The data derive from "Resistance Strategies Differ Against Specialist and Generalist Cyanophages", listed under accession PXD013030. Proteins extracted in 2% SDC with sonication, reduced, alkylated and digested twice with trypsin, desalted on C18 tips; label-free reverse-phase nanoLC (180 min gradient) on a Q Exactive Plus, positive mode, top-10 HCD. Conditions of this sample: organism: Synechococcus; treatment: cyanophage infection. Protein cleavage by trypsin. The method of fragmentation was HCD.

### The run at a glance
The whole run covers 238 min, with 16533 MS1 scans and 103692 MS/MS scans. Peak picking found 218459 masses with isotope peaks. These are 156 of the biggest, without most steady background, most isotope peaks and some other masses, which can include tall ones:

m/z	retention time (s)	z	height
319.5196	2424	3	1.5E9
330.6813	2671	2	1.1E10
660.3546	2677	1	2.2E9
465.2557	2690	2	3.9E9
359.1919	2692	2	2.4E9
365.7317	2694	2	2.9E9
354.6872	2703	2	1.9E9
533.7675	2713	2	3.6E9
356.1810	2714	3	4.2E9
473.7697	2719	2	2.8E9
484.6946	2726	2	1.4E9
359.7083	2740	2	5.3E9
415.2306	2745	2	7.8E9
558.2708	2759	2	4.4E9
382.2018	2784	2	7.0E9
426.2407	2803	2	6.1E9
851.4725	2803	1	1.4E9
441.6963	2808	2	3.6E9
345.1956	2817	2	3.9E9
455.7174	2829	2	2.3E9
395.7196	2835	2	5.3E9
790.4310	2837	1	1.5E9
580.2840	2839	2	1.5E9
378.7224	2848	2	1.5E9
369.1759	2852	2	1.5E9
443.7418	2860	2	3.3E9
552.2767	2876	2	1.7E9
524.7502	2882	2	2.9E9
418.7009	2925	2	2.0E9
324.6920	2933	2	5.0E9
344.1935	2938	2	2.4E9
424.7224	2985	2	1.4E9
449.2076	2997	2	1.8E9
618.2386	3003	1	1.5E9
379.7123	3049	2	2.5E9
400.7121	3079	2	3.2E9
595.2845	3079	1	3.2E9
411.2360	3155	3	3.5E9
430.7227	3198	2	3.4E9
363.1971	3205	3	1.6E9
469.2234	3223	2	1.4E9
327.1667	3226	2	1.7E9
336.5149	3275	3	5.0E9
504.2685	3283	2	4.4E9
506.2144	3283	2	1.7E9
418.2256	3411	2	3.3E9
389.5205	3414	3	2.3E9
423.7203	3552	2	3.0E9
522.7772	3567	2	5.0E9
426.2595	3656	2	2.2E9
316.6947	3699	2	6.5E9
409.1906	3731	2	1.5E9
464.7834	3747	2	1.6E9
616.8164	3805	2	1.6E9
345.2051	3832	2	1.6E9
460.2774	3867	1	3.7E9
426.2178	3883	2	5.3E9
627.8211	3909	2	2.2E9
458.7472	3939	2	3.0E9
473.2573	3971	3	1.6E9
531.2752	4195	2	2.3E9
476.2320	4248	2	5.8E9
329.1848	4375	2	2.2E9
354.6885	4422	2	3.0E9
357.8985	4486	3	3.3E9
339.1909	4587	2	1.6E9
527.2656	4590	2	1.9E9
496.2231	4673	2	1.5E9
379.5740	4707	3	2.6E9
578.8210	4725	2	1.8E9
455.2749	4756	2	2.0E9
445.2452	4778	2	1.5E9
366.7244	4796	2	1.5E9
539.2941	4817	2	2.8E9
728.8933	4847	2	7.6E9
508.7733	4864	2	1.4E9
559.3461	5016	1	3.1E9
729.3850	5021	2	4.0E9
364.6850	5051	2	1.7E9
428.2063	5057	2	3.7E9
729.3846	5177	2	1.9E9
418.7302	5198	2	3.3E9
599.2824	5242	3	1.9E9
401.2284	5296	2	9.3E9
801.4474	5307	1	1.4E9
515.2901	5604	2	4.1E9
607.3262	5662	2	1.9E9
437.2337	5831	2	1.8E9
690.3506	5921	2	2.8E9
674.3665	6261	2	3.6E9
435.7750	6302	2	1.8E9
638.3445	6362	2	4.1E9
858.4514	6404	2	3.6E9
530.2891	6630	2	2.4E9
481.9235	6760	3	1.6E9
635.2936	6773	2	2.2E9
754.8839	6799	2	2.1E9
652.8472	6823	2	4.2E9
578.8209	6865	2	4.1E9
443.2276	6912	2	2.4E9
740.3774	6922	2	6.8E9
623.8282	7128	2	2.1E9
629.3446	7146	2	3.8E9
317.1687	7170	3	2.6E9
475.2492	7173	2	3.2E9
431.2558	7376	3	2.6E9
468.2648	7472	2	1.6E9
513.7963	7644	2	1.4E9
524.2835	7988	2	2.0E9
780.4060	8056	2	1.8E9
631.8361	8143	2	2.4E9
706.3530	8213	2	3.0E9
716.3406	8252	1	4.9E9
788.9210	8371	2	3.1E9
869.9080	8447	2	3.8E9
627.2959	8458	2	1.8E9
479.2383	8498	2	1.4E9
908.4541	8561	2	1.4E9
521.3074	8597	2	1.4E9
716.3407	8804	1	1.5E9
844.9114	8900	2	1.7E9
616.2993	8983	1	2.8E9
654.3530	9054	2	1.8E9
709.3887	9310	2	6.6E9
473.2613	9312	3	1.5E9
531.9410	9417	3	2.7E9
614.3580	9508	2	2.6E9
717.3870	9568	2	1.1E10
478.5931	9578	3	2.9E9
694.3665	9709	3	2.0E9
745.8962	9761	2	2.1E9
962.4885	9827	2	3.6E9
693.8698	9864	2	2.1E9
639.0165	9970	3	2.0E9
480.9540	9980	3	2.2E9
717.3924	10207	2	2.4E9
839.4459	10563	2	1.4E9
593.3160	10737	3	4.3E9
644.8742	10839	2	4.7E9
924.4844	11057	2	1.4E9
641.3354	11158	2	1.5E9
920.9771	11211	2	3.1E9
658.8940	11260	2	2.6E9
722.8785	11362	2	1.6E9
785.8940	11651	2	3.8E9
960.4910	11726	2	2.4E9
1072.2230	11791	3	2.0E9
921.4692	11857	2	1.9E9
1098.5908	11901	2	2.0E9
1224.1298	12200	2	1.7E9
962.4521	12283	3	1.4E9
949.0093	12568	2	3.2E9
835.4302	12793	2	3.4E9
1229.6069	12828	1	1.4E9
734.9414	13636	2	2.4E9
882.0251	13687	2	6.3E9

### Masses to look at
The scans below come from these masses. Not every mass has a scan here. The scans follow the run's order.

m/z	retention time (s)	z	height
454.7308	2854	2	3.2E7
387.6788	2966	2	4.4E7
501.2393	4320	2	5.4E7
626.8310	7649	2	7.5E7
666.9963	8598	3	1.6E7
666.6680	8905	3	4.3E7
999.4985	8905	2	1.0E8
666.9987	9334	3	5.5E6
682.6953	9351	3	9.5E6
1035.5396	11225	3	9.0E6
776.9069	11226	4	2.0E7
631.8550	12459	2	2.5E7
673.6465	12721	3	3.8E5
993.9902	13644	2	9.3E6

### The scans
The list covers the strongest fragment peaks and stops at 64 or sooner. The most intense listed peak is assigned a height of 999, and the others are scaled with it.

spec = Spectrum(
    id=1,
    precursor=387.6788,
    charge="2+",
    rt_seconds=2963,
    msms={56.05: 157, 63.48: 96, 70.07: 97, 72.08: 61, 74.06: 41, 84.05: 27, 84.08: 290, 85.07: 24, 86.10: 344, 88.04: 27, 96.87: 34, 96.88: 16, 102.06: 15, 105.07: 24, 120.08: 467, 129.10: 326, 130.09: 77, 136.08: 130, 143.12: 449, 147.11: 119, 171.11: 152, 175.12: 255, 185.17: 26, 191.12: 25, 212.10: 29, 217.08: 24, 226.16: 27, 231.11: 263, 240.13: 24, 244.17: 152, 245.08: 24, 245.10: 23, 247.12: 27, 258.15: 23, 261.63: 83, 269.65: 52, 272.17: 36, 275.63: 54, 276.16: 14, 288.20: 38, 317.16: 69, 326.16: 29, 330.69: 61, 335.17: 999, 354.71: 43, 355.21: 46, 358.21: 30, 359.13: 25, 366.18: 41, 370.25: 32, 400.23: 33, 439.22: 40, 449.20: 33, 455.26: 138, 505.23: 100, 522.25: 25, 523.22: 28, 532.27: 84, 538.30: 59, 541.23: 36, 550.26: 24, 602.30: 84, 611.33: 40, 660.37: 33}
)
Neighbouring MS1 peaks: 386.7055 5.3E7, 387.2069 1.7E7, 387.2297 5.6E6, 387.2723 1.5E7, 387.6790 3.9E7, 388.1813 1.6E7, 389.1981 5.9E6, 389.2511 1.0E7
Candidate sequences: no peptide assigned

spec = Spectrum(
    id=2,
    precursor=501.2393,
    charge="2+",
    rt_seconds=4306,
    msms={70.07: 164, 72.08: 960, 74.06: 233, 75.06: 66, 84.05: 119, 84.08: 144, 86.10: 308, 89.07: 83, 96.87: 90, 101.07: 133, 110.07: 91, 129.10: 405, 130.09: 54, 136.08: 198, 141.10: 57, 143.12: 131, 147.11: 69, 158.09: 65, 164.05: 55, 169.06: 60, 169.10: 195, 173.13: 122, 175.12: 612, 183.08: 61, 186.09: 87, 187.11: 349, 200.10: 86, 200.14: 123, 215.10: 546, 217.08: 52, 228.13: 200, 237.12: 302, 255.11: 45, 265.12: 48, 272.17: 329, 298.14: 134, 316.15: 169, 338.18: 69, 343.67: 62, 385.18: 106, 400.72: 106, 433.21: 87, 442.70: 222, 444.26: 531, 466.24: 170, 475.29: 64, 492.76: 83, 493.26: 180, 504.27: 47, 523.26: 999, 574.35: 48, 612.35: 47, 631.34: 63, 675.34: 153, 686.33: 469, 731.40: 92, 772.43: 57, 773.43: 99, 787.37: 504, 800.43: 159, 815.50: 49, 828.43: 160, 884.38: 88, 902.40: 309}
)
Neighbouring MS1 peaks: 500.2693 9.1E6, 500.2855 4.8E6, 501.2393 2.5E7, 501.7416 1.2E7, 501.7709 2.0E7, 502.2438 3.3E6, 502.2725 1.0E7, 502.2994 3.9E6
Candidate sequences:
1. VDTYGGYAR (almost certain)
Marked peaks:
ion	m/z
y1+	175.12
y4+	466.24
y5+	523.26
y6+	686.33
y6++	343.67
y7+	787.37
y8+	902.40
b2+	215.10
b3+	316.15
y1-NH3+	158.09
y7-H2O++	385.18
y8-H2O+	884.38
y8-H2O++	442.70
b3-H2O+	298.14
a2+	187.11
internal DT	217.08
internal TY-CO	237.12
internal TY	265.12
imm. V	72.08
imm. T	74.06
imm. Y	136.08

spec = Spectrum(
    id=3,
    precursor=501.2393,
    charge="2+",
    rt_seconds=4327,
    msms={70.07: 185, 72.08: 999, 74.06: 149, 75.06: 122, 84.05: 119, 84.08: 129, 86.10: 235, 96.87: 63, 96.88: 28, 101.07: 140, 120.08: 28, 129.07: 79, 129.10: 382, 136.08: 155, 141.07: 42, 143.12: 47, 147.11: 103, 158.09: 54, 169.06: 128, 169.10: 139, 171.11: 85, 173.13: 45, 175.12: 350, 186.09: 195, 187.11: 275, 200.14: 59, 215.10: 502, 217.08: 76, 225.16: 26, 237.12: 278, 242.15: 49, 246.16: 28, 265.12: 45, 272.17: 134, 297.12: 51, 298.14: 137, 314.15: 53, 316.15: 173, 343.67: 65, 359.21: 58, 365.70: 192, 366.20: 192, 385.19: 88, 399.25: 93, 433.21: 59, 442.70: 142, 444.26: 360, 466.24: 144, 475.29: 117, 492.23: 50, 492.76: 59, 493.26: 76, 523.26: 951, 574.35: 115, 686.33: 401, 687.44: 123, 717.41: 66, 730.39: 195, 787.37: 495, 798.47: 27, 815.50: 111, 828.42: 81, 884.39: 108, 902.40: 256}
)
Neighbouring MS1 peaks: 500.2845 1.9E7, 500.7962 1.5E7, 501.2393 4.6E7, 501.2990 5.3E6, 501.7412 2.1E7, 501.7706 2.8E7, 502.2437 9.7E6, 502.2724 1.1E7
The same precursor as scan 2 and at about the same time. Shared peaks include scan 2's b3+, y1+, y4+, y5+, y6+, y6++, y7+ and y8+.
Candidate sequences:
1. VDTYGGYAR (almost certain)
Marked peaks:
ion	m/z
y1+	175.12
y2+	246.16
y4+	466.24
y5+	523.26
y6+	686.33
y6++	343.67
y7+	787.37
y8+	902.40
b2+	215.10
b3+	316.15
y1-NH3+	158.09
y7-H2O++	385.19
y8-H2O+	884.39
y8-H2O++	442.70
b3-H2O+	298.14
a2+	187.11
precursor-H2O++	492.23
internal DT	217.08
internal TY-CO	237.12
internal TY	265.12
imm. V	72.08
imm. T	74.06
imm. Y	136.08

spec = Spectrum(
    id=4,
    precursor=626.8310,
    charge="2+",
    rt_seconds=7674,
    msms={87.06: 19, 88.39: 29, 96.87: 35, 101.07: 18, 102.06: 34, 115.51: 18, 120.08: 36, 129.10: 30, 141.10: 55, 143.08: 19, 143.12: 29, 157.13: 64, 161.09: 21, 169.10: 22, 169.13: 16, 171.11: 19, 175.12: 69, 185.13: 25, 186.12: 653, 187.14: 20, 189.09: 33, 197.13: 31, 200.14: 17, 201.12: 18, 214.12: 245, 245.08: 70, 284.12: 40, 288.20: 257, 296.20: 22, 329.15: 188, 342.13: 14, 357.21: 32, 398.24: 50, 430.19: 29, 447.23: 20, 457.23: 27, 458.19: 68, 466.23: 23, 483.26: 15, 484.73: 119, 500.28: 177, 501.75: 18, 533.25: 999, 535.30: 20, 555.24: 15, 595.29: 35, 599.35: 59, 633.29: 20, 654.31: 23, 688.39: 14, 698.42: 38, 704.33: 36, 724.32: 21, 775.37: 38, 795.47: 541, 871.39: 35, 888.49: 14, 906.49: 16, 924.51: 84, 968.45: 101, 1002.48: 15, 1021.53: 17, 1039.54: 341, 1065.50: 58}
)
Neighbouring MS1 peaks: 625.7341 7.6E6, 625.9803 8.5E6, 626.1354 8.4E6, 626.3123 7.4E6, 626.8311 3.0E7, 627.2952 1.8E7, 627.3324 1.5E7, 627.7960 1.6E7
Candidate sequences:
1. [+57.0215]-GVDEPVVPDIR (more likely than not)
Marked peaks:
ion	m/z
y1+	175.12
y2+	288.20
y4+	500.28
y5+	599.35
y6+	698.42
y7+	795.47
y7++	398.24
y8+	924.51
y9+	1039.54
b2+	214.12
b3+	329.15
b4+	458.19
b5+	555.24
b6+	654.31
y4-NH3+	483.26
y9-H2O+	1021.53
a1+	87.06
a2+	186.12
a4+	430.19
internal PV-CO	169.13
internal PV	197.13
internal DE	245.08
internal PVV	296.20
internal DEP	342.13
imm. E	102.06

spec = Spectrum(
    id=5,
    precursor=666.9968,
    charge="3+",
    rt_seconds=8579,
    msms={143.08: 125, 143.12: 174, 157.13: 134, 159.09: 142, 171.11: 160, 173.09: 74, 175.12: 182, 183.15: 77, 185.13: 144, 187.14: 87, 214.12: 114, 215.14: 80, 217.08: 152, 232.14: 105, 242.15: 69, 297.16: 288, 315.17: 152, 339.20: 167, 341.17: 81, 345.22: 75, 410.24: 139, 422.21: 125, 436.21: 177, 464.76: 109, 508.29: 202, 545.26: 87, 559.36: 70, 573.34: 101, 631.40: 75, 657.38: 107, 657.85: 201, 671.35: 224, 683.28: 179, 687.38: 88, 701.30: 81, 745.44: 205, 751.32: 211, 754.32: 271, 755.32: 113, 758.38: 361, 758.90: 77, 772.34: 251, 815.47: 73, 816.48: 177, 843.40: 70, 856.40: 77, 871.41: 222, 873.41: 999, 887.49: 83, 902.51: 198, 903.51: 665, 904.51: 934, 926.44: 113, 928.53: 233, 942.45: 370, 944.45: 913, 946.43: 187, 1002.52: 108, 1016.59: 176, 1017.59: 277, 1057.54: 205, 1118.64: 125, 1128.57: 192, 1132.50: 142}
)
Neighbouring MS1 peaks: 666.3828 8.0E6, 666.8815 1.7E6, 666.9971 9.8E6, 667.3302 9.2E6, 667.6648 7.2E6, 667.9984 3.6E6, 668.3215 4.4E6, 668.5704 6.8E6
Candidate sequences:
1. AVAQGQC[+57.0215]GVALAN[+0.9840]SYYLGR (almost certain)
Marked peaks:
ion	m/z
y1+	175.12
y2+	232.14
y3+	345.22
y4+	508.29
y5+	671.35
y6+	758.38
y7+	873.41
y8+	944.45
y9+	1057.54
y10+	1128.57
b2+	171.11
b3+	242.15
b8+	772.34
b9+	871.41
b10+	942.45
y8-H2O+	926.44
b8-NH3+	755.32
a2+	143.12
internal AL-CO	157.13
internal AL	185.13

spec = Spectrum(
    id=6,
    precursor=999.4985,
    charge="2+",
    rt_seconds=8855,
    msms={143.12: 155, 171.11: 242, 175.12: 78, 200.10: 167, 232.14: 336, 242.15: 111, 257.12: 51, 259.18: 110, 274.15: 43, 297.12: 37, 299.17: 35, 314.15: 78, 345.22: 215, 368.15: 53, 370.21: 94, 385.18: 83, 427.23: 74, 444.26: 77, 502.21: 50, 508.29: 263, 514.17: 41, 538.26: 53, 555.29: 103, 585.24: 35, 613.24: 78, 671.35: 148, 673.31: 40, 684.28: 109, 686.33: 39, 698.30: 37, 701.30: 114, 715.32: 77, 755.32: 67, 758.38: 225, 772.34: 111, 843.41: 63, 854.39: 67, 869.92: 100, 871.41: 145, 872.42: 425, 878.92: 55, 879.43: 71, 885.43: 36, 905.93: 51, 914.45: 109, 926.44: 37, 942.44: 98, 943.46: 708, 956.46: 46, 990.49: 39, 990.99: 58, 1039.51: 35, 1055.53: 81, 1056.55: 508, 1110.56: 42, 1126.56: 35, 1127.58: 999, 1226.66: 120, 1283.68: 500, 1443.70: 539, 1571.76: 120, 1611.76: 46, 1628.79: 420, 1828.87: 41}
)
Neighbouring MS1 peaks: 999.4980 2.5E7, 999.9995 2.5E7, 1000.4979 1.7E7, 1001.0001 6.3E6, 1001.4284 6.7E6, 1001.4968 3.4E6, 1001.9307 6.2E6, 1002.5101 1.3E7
Compared with scan 5, the neutral mass is about 0.99 Da lighter. The peaks in common include scan 5's b9+, b10+, y1+, y2+, y3+, y4+, y5+ and y6+. Moved by the same mass: that scan's y7+ to 872.42, y8+ to 943.46, y9+ to 1056.55, y10+ to 1127.58.
Candidate sequences:
1. AVAQGQC[+57.0215]GVALANSYYLGR (almost certain)
Marked peaks:
ion	m/z
y1+	175.12
y2+	232.14
y3+	345.22
y4+	508.29
y5+	671.35
y6+	758.38
y7+	872.42
y8+	943.46
y9+	1056.55
y10+	1127.58
y11+	1226.66
y12+	1283.68
y13+	1443.70
y14+	1571.76
y15+	1628.79
y16++	878.92
y17++	914.45
b2+	171.11
b3+	242.15
b4+	370.21
b5+	427.23
b6+	555.29
b7+	715.32
b8+	772.34
b9+	871.41
b10+	942.44
b11+	1055.53
b12+	1126.56
y8-NH3+	926.44
y9-NH3+	1039.51
y10-NH3+	1110.56
y15-NH3+	1611.76
y16-H2O++	869.92
y17-NH3++	905.93
b6-NH3+	538.26
b7-NH3+	698.30
b8-NH3+	755.32
b9-NH3+	854.39
a2+	143.12
precursor-H2O++	990.49
precursor-NH3++	990.99
internal AQ	200.10
internal AQG	257.12
internal VAQ	299.17
internal QGQ	314.15
internal AQGQ	385.18
y16++ isotope	879.43

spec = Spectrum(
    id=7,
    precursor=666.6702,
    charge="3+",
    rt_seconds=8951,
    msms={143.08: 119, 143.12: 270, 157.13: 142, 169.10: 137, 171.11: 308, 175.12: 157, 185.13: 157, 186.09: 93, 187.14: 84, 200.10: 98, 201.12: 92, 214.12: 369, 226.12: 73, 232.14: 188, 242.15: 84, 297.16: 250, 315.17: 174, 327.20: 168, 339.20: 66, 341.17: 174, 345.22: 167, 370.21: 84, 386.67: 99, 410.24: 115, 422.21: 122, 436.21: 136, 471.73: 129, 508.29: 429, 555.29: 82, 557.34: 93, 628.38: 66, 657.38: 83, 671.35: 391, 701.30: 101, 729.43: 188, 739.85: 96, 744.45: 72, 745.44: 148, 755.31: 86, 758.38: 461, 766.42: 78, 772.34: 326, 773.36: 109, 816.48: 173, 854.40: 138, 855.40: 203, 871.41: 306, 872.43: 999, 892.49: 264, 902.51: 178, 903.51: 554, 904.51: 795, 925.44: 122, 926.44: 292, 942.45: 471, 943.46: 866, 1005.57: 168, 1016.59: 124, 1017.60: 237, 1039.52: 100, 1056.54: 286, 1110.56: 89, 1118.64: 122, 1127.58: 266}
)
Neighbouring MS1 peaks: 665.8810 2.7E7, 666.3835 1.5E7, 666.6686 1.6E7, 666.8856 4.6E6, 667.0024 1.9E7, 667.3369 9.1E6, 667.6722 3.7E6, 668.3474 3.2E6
The same neutral mass as scan 6, at another charge, but 2 min later. Recurring here: scan 6's y3+, y4+, y5+, y6+, y7+, y8+, y9+ and y10+.
Candidate sequences:
1. AVAQGQC[+57.0215]GVALANSYYLGR (almost certain)
Marked peaks:
ion	m/z
y1+	175.12
y2+	232.14
y3+	345.22
y4+	508.29
y5+	671.35
y6+	758.38
y7+	872.43
y8+	943.46
y9+	1056.54
y10+	1127.58
b2+	171.11
b3+	242.15
b4+	370.21
b6+	555.29
b8+	772.34
b9+	871.41
b10+	942.45
y7-NH3+	855.40
y8-NH3+	926.44
y9-NH3+	1039.52
y10-NH3+	1110.56
b8-NH3+	755.31
a2+	143.12
internal AL-CO	157.13
internal AL	185.13
internal QG	186.09
internal AQ	200.10

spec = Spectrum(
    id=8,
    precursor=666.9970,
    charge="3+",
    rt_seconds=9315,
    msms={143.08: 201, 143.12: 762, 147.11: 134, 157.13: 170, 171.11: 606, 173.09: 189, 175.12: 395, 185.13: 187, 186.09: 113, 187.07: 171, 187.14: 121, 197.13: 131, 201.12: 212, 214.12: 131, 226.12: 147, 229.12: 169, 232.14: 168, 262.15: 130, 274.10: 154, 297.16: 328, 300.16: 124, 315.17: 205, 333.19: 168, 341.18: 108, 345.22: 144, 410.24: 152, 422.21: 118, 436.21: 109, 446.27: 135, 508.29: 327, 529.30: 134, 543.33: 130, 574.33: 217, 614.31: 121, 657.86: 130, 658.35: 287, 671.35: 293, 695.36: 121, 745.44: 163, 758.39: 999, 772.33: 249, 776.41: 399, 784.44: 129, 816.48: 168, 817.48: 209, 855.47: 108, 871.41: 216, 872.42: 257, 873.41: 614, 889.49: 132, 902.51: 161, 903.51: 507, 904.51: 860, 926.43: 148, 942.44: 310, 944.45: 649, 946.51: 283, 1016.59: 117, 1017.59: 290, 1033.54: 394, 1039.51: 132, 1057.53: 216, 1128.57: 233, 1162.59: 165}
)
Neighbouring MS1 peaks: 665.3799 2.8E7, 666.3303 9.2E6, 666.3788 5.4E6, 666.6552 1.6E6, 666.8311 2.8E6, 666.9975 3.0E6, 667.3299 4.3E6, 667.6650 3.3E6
The same precursor as scan 5, but 12 min later. Shared peaks include that scan's y3+, y4+, y5+, y6+, y7+, y8+, y9+ and y10+.
Candidate sequences:
1. AVAQGQC[+57.0215]GVALAN[+0.9840]SYYLGR (almost certain)
Marked peaks:
ion	m/z
y1+	175.12
y2+	232.14
y3+	345.22
y4+	508.29
y5+	671.35
y6+	758.39
y7+	873.41
y8+	944.45
y9+	1057.53
y10+	1128.57
b2+	171.11
b9+	871.41
b10+	942.44
y9-H2O+	1039.51
a2+	143.12
internal AL-CO	157.13
internal AL	185.13
internal QG	186.09
internal AN[+0.9840]	187.07
internal AN[+0.9840]S	274.10
internal LAN[+0.9840]	300.16

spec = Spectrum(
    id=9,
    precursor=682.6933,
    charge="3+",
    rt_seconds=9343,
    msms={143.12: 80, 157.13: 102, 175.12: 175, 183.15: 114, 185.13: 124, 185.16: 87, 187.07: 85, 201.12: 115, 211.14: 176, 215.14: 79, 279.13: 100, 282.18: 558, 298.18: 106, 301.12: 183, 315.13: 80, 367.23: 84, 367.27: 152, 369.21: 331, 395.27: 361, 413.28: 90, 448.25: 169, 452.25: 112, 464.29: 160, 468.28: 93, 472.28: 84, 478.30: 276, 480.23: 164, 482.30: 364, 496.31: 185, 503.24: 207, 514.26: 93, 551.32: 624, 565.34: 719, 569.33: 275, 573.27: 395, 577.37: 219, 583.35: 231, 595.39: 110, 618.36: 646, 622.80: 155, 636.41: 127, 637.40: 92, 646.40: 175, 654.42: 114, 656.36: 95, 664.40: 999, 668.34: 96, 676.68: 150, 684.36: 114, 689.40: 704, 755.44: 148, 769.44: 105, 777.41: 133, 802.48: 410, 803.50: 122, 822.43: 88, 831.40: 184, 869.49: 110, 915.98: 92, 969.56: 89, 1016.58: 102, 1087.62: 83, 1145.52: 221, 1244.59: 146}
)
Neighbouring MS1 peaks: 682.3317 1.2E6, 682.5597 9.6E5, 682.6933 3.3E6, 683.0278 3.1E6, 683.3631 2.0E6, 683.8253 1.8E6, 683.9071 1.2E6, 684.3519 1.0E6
Candidate sequences:
1. LERDPGYQADVIAGISSVR (almost certain)
Marked peaks:
ion	m/z
y1+	175.12
y4+	448.25
y6+	618.36
y7+	689.40
y8+	802.48
y10+	1016.58
y11+	1087.62
b4+	514.26
b6+	668.34
b7+	831.40
b8++	480.23
b10+	1145.52
b10++	573.27
b11+	1244.59
b11++	622.80
a2+	215.14
internal QAD	315.13

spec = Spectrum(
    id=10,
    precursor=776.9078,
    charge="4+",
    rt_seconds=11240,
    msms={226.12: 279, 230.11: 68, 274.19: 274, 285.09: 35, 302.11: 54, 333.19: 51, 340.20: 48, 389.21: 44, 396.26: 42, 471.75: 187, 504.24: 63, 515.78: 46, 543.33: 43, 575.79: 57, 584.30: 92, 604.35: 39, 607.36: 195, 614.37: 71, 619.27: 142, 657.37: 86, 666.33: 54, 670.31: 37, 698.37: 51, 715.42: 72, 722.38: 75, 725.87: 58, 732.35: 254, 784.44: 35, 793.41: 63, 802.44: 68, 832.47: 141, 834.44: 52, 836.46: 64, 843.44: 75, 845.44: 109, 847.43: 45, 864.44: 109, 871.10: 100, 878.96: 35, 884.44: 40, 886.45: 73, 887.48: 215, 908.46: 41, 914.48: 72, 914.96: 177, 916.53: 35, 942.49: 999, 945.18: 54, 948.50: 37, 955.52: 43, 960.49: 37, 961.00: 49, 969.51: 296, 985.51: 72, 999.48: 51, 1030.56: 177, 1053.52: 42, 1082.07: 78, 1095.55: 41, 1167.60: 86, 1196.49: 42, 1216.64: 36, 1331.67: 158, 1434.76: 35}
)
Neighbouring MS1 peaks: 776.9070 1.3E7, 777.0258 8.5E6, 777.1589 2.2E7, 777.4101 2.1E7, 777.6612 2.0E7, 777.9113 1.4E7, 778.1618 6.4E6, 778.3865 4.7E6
Candidate sequences:
1. FGKPLATSLDWDPNKGPLPQPLIDDDVR (almost certain)
Marked peaks:
ion	m/z
y2+	274.19
y3+	389.21
y4+	504.24
y5+	619.27
y6+	732.35
y7+	845.44
y8+	942.49
y8++	471.75
y10+	1167.60
y10++	584.30
y13+	1434.76
y16++	887.48
y19++	1095.55
b3+	333.19
b5+	543.33
b6+	614.37
b7+	715.42
b8+	802.44
b10+	1030.56
b10++	515.78
b11+	1216.64
b12+	1331.67
b12++	666.33
b16++	864.44
b18++	969.51
b20++	1082.07
y9-NH3+	1053.52
y10-NH3++	575.79
y16-NH3++	878.96
b8-H2O+	784.44
b18-H2O++	960.49
b18-NH3++	961.00
internal PQ	226.12
internal DW	302.11
internal PNK	340.20
internal GKPL	396.26
internal PNKGPL	607.36

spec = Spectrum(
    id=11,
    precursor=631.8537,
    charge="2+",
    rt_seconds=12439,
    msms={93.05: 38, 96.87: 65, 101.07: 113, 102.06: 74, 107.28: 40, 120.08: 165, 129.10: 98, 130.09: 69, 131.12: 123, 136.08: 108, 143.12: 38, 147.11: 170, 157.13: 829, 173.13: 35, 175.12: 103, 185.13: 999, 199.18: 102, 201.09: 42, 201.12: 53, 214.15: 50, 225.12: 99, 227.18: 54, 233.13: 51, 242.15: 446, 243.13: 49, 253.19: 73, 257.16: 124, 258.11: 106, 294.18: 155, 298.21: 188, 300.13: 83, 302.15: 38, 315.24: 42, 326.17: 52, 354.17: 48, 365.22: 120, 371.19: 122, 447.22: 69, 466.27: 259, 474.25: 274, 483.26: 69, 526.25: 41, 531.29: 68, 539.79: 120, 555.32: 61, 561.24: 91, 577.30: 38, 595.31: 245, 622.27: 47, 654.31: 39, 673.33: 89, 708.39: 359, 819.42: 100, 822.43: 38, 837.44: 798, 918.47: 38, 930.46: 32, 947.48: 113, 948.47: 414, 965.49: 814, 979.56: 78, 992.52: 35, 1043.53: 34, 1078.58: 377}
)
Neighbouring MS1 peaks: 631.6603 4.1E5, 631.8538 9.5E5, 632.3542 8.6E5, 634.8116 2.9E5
Candidate sequences:
1. ALIQELETAFK (almost certain)
Marked peaks:
ion	m/z
y1+	147.11
y2+	294.18
y3+	365.22
y4+	466.27
y5+	595.31
y6+	708.39
y7+	837.44
y8+	965.49
y8++	483.26
y9+	1078.58
y9++	539.79
b2+	185.13
b3+	298.21
b5+	555.32
y1-H2O+	129.10
y1-NH3+	130.09
y5-H2O+	577.30
y7-H2O+	819.42
y8-H2O+	947.48
y8-NH3+	948.47
y8-H2O++	474.25
y9-NH3++	531.29
a2+	157.13
internal LI-CO	199.18
internal IQ-CO	214.15
internal EL-H2O	225.12
internal LI	227.18
internal IQ	242.15
internal EL	243.13
internal QE	258.11
internal IQE	371.19
imm. Q	101.07
imm. E	102.06
imm. F	120.08

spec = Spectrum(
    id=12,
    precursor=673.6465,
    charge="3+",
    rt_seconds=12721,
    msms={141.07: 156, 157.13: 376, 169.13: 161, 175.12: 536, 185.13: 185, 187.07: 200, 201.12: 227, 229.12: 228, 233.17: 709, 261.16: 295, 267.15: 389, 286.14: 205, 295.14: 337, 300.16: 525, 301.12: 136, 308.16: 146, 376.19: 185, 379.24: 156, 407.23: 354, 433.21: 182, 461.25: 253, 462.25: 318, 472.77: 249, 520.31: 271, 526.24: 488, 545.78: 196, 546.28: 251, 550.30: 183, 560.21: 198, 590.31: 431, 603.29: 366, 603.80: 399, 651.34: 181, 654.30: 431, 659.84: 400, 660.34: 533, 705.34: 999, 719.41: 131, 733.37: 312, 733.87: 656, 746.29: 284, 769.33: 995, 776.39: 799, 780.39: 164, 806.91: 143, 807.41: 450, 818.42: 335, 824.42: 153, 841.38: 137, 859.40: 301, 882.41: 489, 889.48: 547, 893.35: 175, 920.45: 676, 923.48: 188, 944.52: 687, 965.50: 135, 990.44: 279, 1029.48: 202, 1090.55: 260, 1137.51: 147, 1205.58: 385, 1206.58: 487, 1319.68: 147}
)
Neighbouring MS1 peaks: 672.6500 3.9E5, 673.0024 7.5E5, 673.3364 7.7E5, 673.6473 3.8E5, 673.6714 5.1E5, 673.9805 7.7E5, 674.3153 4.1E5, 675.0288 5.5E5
Candidate sequences:
1. AIGDQLTC[+57.0215]MFIDQGFM[+15.9949]R (almost certain)
Marked peaks:
ion	m/z
y1+	175.12
y4+	526.24
y5+	654.30
y6+	769.33
y7+	882.41
y8+	1029.48
b2+	185.13
b8+	859.40
b9+	990.44
b10+	1137.51
y4-CH4SO+	462.25
y7-CH4SO+	818.42
b8-H2O+	841.38
a2+	157.13
internal IGD	286.14
internal GDQ	301.12
internal FID	376.19

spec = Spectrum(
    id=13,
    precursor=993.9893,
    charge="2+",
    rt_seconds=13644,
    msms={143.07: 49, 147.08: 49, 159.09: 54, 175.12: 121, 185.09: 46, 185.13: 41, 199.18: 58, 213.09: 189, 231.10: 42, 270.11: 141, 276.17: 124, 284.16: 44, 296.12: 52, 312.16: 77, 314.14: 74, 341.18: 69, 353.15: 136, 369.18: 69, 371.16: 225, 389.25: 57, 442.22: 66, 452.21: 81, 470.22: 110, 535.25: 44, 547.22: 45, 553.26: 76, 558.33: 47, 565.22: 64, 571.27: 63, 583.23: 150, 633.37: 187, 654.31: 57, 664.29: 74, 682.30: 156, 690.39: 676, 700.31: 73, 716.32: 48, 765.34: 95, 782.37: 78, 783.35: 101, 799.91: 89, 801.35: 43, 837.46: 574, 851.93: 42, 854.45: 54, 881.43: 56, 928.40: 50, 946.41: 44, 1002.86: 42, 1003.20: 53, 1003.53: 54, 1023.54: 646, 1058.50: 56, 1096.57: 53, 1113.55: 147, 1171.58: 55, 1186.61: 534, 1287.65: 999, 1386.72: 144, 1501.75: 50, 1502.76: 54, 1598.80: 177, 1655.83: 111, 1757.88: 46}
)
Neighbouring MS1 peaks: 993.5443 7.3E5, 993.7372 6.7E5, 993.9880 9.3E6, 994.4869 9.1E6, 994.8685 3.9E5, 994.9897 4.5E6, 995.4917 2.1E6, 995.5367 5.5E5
Candidate sequences:
1. ETTGPDVTYWFGPFLTR (almost certain)
Marked peaks:
ion	m/z
y1+	175.12
y2+	276.17
y3+	389.25
y5+	633.37
y6+	690.39
y7+	837.46
y8+	1023.54
y9+	1186.61
y10+	1287.65
y11+	1386.72
y12+	1501.75
y13+	1598.80
y13++	799.91
y14+	1655.83
b2+	231.10
b7+	700.31
b2-H2O+	213.09
b3-H2O+	314.14
b4-H2O+	371.16
b6-H2O+	583.23
b7-H2O+	682.30
b8-H2O+	783.35
b9-H2O+	946.41
internal GPD	270.11
internal PDV	312.16
internal GPDV	369.18
imm. W	159.09
y12+ isotope	1502.76

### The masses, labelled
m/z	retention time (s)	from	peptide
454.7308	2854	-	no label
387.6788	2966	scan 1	no label
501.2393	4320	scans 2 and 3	VDTYGGYAR
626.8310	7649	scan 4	[+57.0215]-GVDEPVVPDIR (uncertain)
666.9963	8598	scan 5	AVAQGQC[+57.0215]GVALAN[+0.9840]SYYLGR
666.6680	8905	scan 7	AVAQGQC[+57.0215]GVALANSYYLGR
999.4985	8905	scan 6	AVAQGQC[+57.0215]GVALANSYYLGR
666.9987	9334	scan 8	AVAQGQC[+57.0215]GVALAN[+0.9840]SYYLGR
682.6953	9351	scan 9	LERDPGYQADVIAGISSVR
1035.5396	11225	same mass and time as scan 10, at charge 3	FGKPLATSLDWDPNKGPLPQPLIDDDVR
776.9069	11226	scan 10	FGKPLATSLDWDPNKGPLPQPLIDDDVR
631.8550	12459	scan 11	ALIQELETAFK
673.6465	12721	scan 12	AIGDQLTC[+57.0215]MFIDQGFM[+15.9949]R
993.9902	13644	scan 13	ETTGPDVTYWFGPFLTR